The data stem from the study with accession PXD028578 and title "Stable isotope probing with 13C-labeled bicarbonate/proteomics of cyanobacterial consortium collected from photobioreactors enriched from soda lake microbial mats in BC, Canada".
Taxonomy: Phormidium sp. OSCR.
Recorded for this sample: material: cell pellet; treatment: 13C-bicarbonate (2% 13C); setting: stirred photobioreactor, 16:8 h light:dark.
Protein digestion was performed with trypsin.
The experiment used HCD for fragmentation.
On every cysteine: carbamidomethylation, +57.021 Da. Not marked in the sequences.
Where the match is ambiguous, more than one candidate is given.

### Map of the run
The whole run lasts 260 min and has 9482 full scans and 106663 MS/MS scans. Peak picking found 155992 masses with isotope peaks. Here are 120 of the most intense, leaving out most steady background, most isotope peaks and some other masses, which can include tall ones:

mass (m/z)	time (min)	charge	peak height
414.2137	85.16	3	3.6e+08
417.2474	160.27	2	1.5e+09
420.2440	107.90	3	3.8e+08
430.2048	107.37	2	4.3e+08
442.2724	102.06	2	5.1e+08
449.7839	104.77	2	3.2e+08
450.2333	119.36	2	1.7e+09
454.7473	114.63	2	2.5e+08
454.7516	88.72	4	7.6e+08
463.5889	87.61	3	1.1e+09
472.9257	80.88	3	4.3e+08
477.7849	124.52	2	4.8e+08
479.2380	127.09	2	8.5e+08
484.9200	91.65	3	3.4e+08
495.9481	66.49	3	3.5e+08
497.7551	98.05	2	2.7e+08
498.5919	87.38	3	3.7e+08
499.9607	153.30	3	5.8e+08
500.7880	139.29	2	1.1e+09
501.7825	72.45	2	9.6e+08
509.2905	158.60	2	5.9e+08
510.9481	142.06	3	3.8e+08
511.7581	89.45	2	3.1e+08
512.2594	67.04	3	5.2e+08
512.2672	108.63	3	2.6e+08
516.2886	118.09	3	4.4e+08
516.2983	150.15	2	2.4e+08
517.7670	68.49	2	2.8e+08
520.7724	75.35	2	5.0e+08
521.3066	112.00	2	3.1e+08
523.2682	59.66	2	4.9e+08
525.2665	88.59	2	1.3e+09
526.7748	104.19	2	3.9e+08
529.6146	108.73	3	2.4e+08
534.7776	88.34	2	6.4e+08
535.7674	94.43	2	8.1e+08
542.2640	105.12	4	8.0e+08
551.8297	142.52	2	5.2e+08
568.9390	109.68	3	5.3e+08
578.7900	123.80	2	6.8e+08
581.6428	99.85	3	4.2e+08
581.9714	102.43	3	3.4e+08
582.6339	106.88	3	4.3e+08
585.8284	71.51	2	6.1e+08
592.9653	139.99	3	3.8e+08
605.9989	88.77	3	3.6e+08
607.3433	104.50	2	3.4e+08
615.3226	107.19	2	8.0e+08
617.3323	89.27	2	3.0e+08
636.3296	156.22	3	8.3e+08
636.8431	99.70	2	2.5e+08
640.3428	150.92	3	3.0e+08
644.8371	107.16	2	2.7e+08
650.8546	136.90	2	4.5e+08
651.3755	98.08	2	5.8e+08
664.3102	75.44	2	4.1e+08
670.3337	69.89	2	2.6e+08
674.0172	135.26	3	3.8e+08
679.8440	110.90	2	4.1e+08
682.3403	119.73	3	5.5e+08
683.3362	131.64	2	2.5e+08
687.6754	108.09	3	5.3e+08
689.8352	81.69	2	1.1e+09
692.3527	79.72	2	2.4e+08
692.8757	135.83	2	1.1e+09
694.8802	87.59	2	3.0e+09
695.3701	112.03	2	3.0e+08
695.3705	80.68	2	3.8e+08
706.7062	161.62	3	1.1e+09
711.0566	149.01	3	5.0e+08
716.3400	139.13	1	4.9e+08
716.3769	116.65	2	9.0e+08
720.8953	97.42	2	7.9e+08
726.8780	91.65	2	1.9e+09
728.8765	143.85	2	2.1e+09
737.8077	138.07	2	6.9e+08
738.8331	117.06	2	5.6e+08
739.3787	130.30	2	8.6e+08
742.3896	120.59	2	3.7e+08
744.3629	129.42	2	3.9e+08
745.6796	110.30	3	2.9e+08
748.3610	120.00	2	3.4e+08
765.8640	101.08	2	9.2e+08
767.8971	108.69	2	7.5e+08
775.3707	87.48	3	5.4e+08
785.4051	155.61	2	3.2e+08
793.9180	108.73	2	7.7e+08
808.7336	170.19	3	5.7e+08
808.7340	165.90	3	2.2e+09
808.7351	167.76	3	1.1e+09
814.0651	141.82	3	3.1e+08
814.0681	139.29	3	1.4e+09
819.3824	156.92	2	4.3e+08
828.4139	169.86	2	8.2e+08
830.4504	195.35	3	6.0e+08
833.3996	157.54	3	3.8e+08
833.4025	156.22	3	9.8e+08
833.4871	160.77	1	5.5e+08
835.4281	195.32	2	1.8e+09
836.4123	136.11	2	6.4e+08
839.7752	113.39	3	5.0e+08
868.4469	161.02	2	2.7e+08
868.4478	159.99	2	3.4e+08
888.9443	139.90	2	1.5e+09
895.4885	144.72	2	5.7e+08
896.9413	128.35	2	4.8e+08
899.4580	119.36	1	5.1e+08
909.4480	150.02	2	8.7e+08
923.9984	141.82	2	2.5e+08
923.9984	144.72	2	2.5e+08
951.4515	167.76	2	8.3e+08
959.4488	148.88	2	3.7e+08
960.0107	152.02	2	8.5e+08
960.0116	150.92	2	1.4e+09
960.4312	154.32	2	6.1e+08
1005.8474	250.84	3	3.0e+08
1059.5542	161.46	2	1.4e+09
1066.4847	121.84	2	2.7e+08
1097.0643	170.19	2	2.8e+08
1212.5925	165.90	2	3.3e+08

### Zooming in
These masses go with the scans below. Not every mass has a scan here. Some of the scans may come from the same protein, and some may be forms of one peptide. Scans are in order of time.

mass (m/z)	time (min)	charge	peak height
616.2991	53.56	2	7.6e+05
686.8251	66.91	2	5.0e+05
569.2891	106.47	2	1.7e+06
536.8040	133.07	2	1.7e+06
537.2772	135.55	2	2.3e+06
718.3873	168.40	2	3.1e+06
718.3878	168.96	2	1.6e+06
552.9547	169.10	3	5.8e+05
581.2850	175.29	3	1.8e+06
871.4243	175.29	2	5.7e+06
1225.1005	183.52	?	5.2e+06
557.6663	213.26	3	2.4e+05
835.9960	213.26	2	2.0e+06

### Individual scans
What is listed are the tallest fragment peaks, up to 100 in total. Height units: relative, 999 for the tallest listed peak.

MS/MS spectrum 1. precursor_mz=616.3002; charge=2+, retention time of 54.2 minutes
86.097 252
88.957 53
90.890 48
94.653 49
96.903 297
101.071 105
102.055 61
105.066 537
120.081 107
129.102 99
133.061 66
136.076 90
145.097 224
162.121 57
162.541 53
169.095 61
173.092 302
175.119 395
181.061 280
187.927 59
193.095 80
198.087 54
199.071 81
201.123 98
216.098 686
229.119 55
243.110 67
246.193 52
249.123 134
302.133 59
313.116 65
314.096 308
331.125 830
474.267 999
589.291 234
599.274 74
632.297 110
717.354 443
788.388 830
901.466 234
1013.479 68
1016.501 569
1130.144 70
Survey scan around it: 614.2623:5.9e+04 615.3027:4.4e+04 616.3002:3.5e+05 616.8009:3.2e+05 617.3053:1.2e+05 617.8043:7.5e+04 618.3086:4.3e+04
Matched peaks:
ion	m/z
immonium L/I	86.097
immonium Q	101.071
y1	175.119
b2-18	198.087
b2-17	199.071
internal DL-28	201.123
b2	216.098
internal DL	229.119
b3-18	313.116
b3-17	314.096
b3	331.125
y4	474.267
y5	589.291
y6	717.354
y7	788.388
y8	901.466
y9	1016.501
Peptide call: SQDLAQDPTTR (prob. 0.99)

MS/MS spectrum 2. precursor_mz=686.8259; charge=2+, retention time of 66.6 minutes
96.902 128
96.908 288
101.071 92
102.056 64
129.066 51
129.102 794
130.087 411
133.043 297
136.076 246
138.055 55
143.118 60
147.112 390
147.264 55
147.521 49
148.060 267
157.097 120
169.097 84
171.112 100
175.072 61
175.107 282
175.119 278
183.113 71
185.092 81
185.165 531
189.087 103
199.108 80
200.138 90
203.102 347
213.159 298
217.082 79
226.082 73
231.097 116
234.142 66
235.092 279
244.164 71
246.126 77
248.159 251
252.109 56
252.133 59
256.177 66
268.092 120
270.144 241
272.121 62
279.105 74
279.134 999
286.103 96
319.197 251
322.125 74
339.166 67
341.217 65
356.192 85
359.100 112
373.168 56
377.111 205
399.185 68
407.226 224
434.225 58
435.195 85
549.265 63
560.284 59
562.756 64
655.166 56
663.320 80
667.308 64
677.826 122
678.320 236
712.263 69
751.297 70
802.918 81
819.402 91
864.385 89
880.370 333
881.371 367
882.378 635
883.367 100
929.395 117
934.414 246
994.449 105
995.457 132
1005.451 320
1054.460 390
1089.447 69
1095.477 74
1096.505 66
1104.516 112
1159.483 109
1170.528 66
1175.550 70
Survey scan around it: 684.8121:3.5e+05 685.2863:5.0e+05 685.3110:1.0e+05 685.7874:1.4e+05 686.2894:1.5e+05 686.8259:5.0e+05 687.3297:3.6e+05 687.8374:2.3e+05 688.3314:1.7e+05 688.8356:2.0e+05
Matched peaks: none
Peptide call: no reliable match

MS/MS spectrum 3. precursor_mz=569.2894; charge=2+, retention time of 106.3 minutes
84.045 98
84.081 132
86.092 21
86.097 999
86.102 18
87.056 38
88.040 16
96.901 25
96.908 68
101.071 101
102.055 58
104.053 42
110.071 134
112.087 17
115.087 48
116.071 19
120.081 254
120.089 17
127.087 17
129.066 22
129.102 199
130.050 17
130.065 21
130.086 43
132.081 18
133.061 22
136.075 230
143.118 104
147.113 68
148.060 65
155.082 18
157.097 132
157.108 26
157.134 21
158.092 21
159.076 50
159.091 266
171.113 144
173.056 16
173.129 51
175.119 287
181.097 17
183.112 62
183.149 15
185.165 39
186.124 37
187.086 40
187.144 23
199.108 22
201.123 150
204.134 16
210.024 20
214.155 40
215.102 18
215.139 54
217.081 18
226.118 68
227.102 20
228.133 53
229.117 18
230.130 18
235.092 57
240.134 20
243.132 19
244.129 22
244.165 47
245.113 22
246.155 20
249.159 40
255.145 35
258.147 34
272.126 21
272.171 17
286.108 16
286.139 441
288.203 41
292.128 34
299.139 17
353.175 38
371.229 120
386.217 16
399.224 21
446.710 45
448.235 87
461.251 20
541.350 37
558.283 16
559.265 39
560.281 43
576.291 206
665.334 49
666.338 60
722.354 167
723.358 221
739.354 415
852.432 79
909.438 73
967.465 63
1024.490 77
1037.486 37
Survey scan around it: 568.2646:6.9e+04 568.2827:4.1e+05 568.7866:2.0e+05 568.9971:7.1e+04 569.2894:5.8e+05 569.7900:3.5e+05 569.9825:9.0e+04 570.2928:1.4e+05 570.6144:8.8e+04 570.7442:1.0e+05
Matched peaks:
ion	m/z
immonium Q-17	84.045
immonium L/I	86.097
immonium D	88.040
immonium Q	101.071
immonium R-17	112.087
immonium Y	136.075
a2	143.118
y1-18	157.108
y1-17	158.092
b2	171.113
internal GD	173.056
y1	175.119
internal DI-28	201.123
internal DI	229.117
a3	258.147
b3	286.139
y2	288.203
internal YQ	292.128
a4	371.229
b4	399.224
y3	448.235
y4-18	558.283
y4-17	559.265
precursor-18^2+	560.281
y4	576.291
y5	739.354
y6	852.432
y7	967.465
y8	1024.490
Peptide call: LGDIYQCIR (prob. 0.99)

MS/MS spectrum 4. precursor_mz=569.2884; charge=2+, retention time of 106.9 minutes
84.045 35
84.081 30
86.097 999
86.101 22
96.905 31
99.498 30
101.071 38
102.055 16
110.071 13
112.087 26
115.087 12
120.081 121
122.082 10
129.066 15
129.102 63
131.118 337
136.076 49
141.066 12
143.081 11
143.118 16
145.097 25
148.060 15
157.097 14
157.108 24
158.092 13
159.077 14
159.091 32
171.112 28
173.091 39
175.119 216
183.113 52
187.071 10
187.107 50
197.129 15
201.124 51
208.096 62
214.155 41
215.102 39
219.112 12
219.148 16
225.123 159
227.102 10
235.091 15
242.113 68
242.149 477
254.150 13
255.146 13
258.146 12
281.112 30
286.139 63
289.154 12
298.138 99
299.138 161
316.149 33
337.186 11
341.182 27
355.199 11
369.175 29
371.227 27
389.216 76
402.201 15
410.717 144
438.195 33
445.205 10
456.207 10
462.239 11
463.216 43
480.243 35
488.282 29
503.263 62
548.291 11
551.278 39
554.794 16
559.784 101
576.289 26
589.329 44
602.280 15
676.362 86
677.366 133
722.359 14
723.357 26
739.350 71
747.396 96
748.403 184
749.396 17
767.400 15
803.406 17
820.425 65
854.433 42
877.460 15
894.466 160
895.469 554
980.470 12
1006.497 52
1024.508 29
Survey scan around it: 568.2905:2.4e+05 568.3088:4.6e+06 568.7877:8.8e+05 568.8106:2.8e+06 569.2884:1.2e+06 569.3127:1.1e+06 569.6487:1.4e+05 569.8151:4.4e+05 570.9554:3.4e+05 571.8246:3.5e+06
Same precursor as scan 3. Recurring here: scan 3's b2, b3, y1, y4 and y5.
Matched peaks:
ion	m/z
immonium Q-17	84.045
immonium L/I	86.097
immonium Q	101.071
immonium R-17	112.087
immonium Y	136.076
a2	143.118
y1-18	157.108
y1-17	158.092
b2	171.112
y1	175.119
a3	258.146
b3	286.139
y4	576.289
y5	739.350
Peptide call: LGDIYQCIR (prob. 0.95)
Probably co-isolated: LQFASTVVDR, charge 2, m/z 568.31; its peaks: b2 242.149, b3 389.216, y4 488.282, y5 589.329, y6 676.362, y7 747.396, y8 894.466

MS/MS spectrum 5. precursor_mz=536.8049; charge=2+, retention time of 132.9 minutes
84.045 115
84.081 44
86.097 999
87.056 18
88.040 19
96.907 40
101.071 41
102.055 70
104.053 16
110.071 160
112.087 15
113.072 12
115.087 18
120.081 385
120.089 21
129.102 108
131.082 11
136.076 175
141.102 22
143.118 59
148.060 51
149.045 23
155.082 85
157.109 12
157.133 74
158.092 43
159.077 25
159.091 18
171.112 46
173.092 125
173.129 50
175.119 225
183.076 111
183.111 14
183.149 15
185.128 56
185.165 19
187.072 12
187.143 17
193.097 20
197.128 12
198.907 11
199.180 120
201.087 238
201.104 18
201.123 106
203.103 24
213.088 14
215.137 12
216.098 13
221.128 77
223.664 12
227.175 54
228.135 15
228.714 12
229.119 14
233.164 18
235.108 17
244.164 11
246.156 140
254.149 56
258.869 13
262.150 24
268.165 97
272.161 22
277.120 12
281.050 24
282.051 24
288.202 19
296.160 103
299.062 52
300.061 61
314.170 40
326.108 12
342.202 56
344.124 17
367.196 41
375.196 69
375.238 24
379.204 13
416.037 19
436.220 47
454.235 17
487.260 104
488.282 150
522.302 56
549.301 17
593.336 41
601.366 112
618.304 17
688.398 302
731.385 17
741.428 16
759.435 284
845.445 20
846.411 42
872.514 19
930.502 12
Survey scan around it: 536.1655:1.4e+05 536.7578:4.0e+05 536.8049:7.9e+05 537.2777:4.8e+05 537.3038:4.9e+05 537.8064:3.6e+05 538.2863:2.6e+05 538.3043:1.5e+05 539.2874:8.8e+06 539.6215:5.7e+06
Matched peaks:
ion	m/z
immonium E-18	84.045
immonium L/I	86.097
a1	102.055
immonium R-17	112.087
internal AS-28	131.082
y1-18	157.109
internal AI-28	157.133
y1-17	158.092
internal AS	159.077
a2	173.092
internal SL-28	173.129
y1	175.119
b2-18	183.076
internal SL-18	183.111
internal AI	185.128
internal LL-28	199.180
b2	201.087
internal SL	201.123
internal LL	227.175
y2	246.156
internal IAS-18	254.149
internal IAS	272.161
b3-18	296.160
b3	314.170
b4-18	367.196
y3	375.196
y4	488.282
y5	601.366
y6	688.398
y7-18	741.428
y7	759.435
y8	872.514
Peptide call: EAIASLLEAR (prob. 0.99)

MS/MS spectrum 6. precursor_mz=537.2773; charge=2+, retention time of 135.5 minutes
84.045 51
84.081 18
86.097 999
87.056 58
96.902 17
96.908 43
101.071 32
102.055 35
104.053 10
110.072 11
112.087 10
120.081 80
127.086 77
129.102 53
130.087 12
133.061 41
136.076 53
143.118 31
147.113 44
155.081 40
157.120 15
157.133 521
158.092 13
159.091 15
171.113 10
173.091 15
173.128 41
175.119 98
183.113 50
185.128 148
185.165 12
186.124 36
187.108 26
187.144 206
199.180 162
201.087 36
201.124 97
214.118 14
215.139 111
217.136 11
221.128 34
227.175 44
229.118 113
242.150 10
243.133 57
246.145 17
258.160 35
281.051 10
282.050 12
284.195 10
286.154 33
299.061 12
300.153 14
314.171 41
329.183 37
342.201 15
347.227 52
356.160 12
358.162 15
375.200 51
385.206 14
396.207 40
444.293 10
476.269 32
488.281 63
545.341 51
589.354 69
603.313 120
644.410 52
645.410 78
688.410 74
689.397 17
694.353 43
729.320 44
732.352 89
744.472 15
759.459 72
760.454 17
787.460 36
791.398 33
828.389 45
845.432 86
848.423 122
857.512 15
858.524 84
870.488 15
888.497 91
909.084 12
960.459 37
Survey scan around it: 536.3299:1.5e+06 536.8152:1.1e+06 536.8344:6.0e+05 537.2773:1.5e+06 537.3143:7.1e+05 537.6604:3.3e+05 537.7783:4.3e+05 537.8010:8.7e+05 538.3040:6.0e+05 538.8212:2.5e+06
Matched peaks:
ion	m/z
immonium E-18	84.045
immonium L/I	86.097
immonium E	102.055
immonium R-17	112.087
y1-17	158.092
y1	175.119
a2	201.124
b2	229.118
y2-18	286.154
internal DLA	300.153
internal LAE	314.171
b3	342.201
y6-17^2+	358.162
y3	375.200
y4	488.281
y5	603.313
y6	732.352
y7	845.432
y8	960.459
Peptide call: LDLEDLAER (prob. 0.99)
Probably co-isolated: TINVVTLVGR, charge 2, m/z 536.33; its peaks: b2 215.139, b3 329.183, y4 444.293, y5 545.341, y6 644.410, y8 857.512

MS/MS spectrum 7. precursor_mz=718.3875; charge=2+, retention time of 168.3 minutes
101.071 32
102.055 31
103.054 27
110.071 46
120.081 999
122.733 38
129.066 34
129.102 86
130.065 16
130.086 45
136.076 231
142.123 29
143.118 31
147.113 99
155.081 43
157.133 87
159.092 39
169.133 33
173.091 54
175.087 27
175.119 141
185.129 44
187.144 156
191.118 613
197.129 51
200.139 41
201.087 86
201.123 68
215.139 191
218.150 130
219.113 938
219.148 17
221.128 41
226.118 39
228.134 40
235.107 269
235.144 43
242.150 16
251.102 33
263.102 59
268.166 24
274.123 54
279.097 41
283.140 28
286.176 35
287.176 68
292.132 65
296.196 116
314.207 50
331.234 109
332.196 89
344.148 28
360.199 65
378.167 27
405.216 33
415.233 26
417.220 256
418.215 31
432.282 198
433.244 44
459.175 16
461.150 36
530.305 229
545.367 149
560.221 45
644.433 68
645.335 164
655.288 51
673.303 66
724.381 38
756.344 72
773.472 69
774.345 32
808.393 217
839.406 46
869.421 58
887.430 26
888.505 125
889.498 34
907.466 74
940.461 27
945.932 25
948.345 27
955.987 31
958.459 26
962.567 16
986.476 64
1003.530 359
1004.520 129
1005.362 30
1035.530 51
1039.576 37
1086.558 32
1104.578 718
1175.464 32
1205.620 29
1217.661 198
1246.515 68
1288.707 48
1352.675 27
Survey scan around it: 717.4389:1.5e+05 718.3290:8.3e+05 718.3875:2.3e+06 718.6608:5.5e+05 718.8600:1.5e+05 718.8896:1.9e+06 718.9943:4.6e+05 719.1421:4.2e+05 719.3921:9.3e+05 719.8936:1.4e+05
Matched peaks:
ion	m/z
immonium E	102.055
immonium F	120.081
y1-18	129.102
y1-17	130.086
y1	147.113
internal AI-28	157.133
internal AI	185.129
internal IT-28	187.144
a2	191.118
internal IT-18	197.129
y2-18	200.139
y2-17	201.123
internal IT	215.139
y2	218.150
b2	219.113
internal AIT-18	268.166
internal AIT	286.176
y3-17	314.207
y3	331.234
b3	332.196
internal DEV	344.148
b4-18	415.233
y4	432.282
b4	433.244
internal DDEV	459.175
internal TDDE	461.150
y5	545.367
y6	644.433
y7	773.472
y8	888.505
b9-18	986.476
y9	1003.530
y10-18	1086.558
y10	1104.578
y11	1217.661
y12	1288.707
Peptide call: FAITDDEVLTLAK (prob. 0.99)

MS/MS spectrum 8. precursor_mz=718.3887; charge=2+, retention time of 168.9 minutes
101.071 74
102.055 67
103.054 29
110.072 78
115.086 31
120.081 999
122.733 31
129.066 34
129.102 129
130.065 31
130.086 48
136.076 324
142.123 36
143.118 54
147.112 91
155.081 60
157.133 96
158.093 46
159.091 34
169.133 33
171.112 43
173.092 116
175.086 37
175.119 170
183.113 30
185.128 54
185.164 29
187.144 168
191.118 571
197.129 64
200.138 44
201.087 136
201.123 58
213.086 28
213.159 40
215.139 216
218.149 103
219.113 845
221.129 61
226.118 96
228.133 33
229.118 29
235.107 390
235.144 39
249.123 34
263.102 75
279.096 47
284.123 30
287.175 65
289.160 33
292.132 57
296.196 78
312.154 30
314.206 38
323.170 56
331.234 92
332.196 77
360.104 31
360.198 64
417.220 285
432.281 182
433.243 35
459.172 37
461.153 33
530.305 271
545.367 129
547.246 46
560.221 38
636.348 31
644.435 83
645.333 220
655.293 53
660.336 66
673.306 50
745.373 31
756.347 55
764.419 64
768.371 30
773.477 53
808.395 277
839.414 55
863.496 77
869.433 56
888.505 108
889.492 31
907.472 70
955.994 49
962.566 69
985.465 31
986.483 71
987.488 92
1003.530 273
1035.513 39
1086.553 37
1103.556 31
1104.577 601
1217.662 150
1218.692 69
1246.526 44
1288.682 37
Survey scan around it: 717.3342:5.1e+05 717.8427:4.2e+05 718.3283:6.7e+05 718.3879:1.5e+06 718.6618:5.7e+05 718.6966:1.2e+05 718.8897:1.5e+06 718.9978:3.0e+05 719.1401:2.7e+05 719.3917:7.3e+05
Same precursor as scan 7. The peaks in common include scan 7's y4, y5, y6, y7, y8, y9, y10 and y11.
Matched peaks:
ion	m/z
immonium E	102.055
immonium F	120.081
y1-18	129.102
y1-17	130.086
y1	147.112
internal AI-28	157.133
internal AI	185.128
internal VL-28	185.164
internal IT-28	187.144
a2	191.118
internal IT-18	197.129
y2-18	200.138
y2-17	201.123
internal VL	213.159
internal IT	215.139
y2	218.149
b2	219.113
internal EV	229.118
y3-17	314.206
y3	331.234
b3	332.196
internal DDE	360.104
y4	432.281
b4	433.243
internal DDEV	459.172
internal TDDE	461.153
y5	545.367
y6	644.435
y7	773.477
y8	888.505
b9-18	986.483
y9	1003.530
y10	1104.577
y11	1217.662
Peptide call: FAITDDEVLTLAK (prob. 0.99)

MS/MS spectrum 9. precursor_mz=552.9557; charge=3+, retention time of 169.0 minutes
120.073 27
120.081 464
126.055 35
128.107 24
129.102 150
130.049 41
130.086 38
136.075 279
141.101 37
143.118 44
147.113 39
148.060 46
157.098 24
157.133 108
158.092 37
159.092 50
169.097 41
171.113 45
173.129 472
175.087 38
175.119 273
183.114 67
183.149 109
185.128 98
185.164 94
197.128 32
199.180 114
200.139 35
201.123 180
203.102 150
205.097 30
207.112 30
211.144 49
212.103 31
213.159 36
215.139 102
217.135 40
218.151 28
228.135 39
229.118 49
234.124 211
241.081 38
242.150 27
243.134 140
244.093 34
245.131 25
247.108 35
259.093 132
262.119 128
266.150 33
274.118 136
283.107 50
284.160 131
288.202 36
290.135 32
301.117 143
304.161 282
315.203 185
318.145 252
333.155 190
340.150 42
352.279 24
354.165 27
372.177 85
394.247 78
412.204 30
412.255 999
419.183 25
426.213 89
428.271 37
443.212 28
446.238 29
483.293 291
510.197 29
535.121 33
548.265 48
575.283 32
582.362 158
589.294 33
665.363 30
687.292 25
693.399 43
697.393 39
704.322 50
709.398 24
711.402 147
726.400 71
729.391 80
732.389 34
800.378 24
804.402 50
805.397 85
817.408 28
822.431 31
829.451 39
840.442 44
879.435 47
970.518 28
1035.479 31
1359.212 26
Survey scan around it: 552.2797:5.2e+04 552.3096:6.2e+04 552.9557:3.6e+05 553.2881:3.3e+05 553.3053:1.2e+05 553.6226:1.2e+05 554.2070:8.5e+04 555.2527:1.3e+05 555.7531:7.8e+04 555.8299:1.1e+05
Matched peaks:
ion	m/z
immonium F	120.081
y1-18	129.102
y1-17	130.086
y1	147.113
y2-18	200.139
y2-17	201.123
y2	218.151
a2	234.124
y5^2+	242.150
b2	262.119
internal APP	266.150
y3	315.203
b3	333.155
internal LEE-18	354.165
internal LEE	372.177
y4-18	394.247
y4	412.255
internal ALEE	443.212
b4	446.238
y5	483.293
b5	575.283
y6	582.362
b6-17	687.292
y7-18	693.399
b6	704.322
y7	711.402
b7-17	800.378
b7	817.408
y8-18	822.431
y8	840.442
Peptide call: NFALEELEEVAPPAK (prob. 0.99)

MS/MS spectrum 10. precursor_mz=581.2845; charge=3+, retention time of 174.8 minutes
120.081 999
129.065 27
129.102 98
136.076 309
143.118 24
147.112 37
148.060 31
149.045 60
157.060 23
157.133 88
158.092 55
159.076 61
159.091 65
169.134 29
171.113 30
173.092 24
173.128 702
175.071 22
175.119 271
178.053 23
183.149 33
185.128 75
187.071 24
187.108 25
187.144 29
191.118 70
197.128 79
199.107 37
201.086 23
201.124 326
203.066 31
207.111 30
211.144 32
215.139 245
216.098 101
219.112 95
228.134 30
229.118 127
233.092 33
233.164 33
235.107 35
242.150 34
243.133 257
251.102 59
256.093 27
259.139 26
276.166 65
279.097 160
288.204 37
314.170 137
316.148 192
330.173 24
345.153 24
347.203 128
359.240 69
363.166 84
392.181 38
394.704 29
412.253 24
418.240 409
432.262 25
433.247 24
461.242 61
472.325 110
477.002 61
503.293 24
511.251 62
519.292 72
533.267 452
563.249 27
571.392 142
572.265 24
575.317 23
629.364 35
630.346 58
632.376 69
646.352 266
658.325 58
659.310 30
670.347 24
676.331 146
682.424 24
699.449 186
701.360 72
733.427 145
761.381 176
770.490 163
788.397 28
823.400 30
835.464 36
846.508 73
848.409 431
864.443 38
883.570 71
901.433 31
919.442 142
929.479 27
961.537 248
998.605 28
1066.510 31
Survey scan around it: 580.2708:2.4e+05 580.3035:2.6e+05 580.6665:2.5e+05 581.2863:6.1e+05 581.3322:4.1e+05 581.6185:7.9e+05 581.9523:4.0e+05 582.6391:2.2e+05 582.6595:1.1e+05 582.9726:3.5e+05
Matched peaks:
ion	m/z
immonium F	120.081
y1-17	158.092
internal AS	159.076
internal AT	173.092
internal SD-28	175.071
y1	175.119
internal DA	187.071
internal AF-28	191.118
internal EA	201.086
internal DL-28	201.124
internal SD	203.066
internal FS-28	207.111
a2	215.139
internal SQ	216.098
internal AF	219.112
internal DL	229.118
internal FS	235.107
b2	243.133
y2-17	259.139
y2	276.166
b3	314.170
internal SDL	316.148
y3-17	330.173
internal FSQ-18	345.153
y3	347.203
internal FSQ	363.166
y4	418.240
a4	433.247
b4	461.242
y5	533.267
y6	646.352
b6-18	658.325
b6-17	659.310
b6	676.331
y7	761.381
b7	823.400
y8	848.409
y9-18	901.433
y9	919.442
y10	1066.510
Peptide call: LEAFSQFASDLDAATR (prob. 0.99)

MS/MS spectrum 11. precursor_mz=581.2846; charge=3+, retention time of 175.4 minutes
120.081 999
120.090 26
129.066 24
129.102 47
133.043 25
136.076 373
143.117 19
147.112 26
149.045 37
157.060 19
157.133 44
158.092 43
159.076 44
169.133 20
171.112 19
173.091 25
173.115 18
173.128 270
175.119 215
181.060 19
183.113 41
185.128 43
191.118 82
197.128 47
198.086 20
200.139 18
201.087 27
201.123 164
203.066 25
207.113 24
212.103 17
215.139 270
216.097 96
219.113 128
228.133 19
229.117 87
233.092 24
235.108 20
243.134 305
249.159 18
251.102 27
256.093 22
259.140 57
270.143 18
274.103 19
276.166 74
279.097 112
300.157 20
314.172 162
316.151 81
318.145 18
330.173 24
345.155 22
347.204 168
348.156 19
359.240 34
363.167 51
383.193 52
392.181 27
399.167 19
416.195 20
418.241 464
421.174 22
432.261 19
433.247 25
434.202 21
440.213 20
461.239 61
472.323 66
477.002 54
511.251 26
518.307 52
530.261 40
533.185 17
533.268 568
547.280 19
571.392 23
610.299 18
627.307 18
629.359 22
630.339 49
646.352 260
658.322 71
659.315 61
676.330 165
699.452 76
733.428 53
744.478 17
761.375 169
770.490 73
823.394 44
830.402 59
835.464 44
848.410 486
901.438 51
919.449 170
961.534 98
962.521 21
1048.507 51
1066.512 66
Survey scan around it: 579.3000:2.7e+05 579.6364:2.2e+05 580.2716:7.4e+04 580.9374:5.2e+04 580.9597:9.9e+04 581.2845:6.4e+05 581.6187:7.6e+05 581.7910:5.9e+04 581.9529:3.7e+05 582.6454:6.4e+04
The same precursor as scan 10. Shared peaks include scan 10's y3, y4, y5, y6, y7, y8, y9 and y10.
Matched peaks:
ion	m/z
immonium F	120.081
y1-17	158.092
internal AS	159.076
internal AT	173.091
y1	175.119
internal AF-28	191.118
internal SQ-18	198.086
internal EA	201.087
internal DL-28	201.123
internal SD	203.066
internal FS-28	207.113
a2	215.139
internal SQ	216.097
internal AF	219.113
internal DL	229.117
internal FS	235.108
b2	243.134
internal ASD-18	256.093
y2-17	259.140
internal ASD	274.103
y2	276.166
internal LDA	300.157
b3	314.172
internal SDL	316.151
internal FSQ-18	345.155
y3	347.204
internal EAF	348.156
internal FSQ	363.167
y8-17^2+	416.195
y4	418.241
internal FASD	421.174
a4	433.247
internal AFSQ	434.202
b4	461.239
b5-18	530.261
y5	533.268
y6	646.352
b6-18	658.322
b6	676.330
y7	761.375
b7	823.394
y8-18	830.402
y8	848.410
y9-18	901.438
y9	919.449
y10-18	1048.507
y10	1066.512
Peptide call: LEAFSQFASDLDAATR (prob. 0.99)

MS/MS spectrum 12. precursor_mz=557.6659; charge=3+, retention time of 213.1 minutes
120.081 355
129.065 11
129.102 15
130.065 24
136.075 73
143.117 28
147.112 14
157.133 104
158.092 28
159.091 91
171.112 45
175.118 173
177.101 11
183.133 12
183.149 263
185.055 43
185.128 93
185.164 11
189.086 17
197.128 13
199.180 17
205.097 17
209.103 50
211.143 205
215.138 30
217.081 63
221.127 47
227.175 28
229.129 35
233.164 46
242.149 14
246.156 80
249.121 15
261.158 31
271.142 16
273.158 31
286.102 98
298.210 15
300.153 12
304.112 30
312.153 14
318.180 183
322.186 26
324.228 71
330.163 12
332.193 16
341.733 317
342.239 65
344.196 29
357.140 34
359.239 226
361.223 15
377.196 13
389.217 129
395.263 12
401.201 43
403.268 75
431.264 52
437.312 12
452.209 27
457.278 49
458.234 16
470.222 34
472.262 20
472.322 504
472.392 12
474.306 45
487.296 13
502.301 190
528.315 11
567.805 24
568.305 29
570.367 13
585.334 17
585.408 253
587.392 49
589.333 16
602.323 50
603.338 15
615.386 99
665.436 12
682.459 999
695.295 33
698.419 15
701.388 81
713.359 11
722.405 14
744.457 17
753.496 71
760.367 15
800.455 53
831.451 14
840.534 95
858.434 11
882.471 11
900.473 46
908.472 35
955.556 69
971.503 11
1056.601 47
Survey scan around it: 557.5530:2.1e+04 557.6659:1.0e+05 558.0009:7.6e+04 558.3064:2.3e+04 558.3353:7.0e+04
Matched peaks:
ion	m/z
immonium F	120.081
a2	143.117
internal IA-28	157.133
y1-17	158.092
b2	171.112
y1	175.118
internal GF-28	177.101
internal PL-28	183.149
internal IA	185.128
internal TD-28	189.086
internal LT-18	197.128
internal LI-28	199.180
internal GF	205.097
internal PL	211.143
internal LT	215.138
internal TD	217.081
internal LI	227.175
y2-17	229.129
internal FI-28	233.164
y2	246.156
internal FI	261.158
internal TDS-18	286.102
internal IAL	298.210
internal TDS	304.112
internal LTD-18	312.153
b3	318.180
internal PLI	324.228
internal LTD	330.163
y6^2+	341.733
y3	359.239
internal GFIA	389.217
internal APLI	395.263
internal ALTD	401.201
a4	403.268
b4	431.264
internal PLII	437.312
y4	472.322
a5	474.306
b5	502.301
y5	585.408
a6	587.392
b6	615.386
y6-17	665.436
y6	682.459
b7-18	698.419
y7	753.496
b8	831.451
y8	840.534
b9-18	900.473
y9	955.556
y10	1056.601
Peptide call: LGFIALTDSAPLIIAR (prob. 0.99)

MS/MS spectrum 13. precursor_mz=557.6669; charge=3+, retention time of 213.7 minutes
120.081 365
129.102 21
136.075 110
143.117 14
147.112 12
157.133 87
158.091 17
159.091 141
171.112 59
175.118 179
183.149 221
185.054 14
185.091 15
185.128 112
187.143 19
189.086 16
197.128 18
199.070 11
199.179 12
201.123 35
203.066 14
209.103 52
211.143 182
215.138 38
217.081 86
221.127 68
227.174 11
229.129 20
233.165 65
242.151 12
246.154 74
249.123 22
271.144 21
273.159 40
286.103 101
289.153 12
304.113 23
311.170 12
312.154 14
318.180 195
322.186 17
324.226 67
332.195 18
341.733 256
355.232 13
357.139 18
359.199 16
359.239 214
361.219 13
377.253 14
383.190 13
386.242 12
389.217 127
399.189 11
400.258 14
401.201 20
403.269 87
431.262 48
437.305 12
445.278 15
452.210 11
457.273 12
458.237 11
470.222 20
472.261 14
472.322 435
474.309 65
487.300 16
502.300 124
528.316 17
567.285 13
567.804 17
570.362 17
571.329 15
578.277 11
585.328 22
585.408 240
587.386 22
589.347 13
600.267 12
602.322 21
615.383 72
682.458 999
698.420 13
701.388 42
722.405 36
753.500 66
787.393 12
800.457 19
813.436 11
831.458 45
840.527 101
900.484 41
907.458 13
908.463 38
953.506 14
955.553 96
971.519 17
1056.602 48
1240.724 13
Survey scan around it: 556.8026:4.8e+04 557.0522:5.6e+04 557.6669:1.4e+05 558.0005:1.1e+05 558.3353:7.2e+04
The same precursor as scan 12. The peaks in common include that scan's y4, y5, y6, y6^2+, y7, y8, y9 and y10.
Matched peaks:
ion	m/z
immonium F	120.081
a2	143.117
internal IA-28	157.133
y1-17	158.091
b2	171.112
y1	175.118
internal PL-28	183.149
internal DS-18	185.054
internal IA	185.128
internal LT-28	187.143
internal TD-28	189.086
internal LT-18	197.128
internal TD-18	199.070
internal LI-28	199.179
internal DS	203.066
internal PL	211.143
internal LT	215.138
internal TD	217.081
internal LI	227.174
y2-17	229.129
y2	246.154
internal TDS-18	286.103
internal TDS	304.113
b3	318.180
internal PLI	324.226
internal FIA	332.195
y6^2+	341.733
y3	359.239
y7^2+	377.253
internal GFIA	389.217
internal ALTD	401.201
a4	403.269
b4	431.262
internal FIAL	445.278
y4	472.322
a5	474.309
b5	502.300
y5	585.408
a6	587.386
b6	615.383
y6	682.458
b7-18	698.420
y7	753.500
b8	831.458
y8	840.527
b9-18	900.484
y9	955.553
b10-18	971.519
y10	1056.602
y12	1240.724
Peptide call: LGFIALTDSAPLIIAR (prob. 0.99)

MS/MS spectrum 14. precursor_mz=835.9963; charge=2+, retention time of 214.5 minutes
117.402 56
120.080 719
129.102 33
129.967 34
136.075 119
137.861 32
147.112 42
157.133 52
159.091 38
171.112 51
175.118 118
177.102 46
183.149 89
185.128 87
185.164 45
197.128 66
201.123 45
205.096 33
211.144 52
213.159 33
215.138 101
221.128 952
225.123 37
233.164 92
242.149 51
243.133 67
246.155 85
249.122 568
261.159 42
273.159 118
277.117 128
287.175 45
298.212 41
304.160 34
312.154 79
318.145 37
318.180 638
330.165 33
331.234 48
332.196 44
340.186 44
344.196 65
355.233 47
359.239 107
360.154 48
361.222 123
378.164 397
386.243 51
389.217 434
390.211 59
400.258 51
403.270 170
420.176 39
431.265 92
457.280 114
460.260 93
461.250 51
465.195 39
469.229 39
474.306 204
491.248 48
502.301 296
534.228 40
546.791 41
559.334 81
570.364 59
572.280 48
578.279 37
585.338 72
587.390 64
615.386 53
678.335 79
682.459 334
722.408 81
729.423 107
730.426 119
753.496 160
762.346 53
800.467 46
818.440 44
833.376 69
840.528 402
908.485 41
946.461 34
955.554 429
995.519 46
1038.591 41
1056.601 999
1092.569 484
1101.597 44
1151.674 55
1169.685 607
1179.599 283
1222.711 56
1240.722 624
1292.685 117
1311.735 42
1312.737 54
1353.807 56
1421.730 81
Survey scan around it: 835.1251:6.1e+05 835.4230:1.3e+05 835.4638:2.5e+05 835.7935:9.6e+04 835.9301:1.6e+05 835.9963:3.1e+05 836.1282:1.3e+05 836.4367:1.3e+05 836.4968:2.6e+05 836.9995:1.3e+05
The same neutral mass as scan 13, at another charge. The peaks in common include that scan's y2, y3, y6, y7, y8, y9, y10 and y12.
Matched peaks:
ion	m/z
immonium F	120.080
internal IA-28	157.133
b2	171.112
y1	175.118
internal GF-28	177.102
internal PL-28	183.149
internal IA	185.128
internal LT-18	197.128
internal GF	205.096
internal PL	211.144
internal LT	215.138
internal FI-28	233.164
y2	246.155
internal FI	261.159
internal IAL	298.212
internal LTD-18	312.154
b3	318.180
internal LTD	330.165
internal FIA	332.196
y3	359.239
internal GFIA	389.217
a4	403.270
b4	431.265
a5	474.306
b5	502.301
a6	587.390
b6	615.386
y6	682.459
y7	753.496
y8	840.528
y9	955.554
y10-18	1038.591
y10	1056.601
y11-18	1151.674
y11	1169.685
y12-18	1222.711
y12	1240.722
b13	1312.737
y13	1353.807
Peptide call: LGFIALTDSAPLIIAR (prob. 0.99)
Probably co-isolated: TFELSPSWYVEALK, charge 2, m/z 835.43; its peaks: y1 147.112, b2 249.122, y3 331.234, b3 378.164, b4 491.248, b5 578.279, y6 722.408, y7 908.485, y8 995.519, y9 1092.569, y10 1179.599, y11 1292.685, y12 1421.730

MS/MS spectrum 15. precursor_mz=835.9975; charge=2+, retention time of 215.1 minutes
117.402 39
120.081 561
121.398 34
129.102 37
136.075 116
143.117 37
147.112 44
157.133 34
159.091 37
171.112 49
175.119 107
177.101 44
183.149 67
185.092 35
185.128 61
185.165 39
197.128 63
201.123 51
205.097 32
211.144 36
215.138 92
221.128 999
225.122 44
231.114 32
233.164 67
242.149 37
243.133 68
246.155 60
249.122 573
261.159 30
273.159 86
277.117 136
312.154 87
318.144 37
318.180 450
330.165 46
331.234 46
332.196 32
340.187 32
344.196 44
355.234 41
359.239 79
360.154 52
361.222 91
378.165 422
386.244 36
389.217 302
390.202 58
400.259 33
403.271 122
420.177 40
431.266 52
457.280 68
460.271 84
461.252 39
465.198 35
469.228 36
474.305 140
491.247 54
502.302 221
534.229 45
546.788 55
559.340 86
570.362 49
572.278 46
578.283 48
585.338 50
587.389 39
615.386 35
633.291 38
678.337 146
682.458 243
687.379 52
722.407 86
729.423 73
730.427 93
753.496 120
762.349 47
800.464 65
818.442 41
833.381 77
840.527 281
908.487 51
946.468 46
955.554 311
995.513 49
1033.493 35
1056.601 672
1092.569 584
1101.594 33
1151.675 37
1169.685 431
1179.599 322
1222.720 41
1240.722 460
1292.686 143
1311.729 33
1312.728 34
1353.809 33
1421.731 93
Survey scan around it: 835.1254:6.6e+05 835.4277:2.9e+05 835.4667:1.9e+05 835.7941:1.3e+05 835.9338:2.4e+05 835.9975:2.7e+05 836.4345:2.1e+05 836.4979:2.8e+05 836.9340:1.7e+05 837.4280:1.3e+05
The same neutral mass as scan 13, at another charge. Recurring here: scan 13's y2, y3, y6, y7, y8, y9, y10 and y12.
Matched peaks:
ion	m/z
immonium F	120.081
a2	143.117
b2	171.112
y1	175.119
y2	246.155
internal LTD-18	312.154
b3	318.180
internal LTD	330.165
internal FIA	332.196
y3	359.239
internal GFIA	389.217
a4	403.271
b4	431.266
a5	474.305
b5	502.302
a6	587.389
b6	615.386
y6	682.458
y7	753.496
y8	840.527
y9	955.554
y10	1056.601
y11-18	1151.675
y11	1169.685
y12-18	1222.720
y12	1240.722
y13	1353.809
Peptide call: LGFIALTDSAPLIIAR (prob. 0.99)
Probably co-isolated: TFELSPSWYVEALK, charge 2, m/z 835.43; its peaks: y1 147.112, b2 249.122, y3 331.234, b3 378.165, b4 491.247, y5 559.340, b5 578.283, y6 722.407, y7 908.487, y8 995.513, y9 1092.569, y10 1179.599, y11 1292.686, y12 1421.731

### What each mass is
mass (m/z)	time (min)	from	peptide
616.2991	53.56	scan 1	SQDLAQDPTTR
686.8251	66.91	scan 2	unknown
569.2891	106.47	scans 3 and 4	LGDIYQCIR
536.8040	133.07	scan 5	EAIASLLEAR
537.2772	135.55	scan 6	LDLEDLAER
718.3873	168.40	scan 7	FAITDDEVLTLAK
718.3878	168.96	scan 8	FAITDDEVLTLAK
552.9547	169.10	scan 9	NFALEELEEVAPPAK
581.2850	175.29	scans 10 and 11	LEAFSQFASDLDAATR
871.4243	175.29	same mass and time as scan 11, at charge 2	LEAFSQFASDLDAATR
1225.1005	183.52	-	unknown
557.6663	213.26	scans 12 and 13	LGFIALTDSAPLIIAR
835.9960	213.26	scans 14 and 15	LGFIALTDSAPLIIAR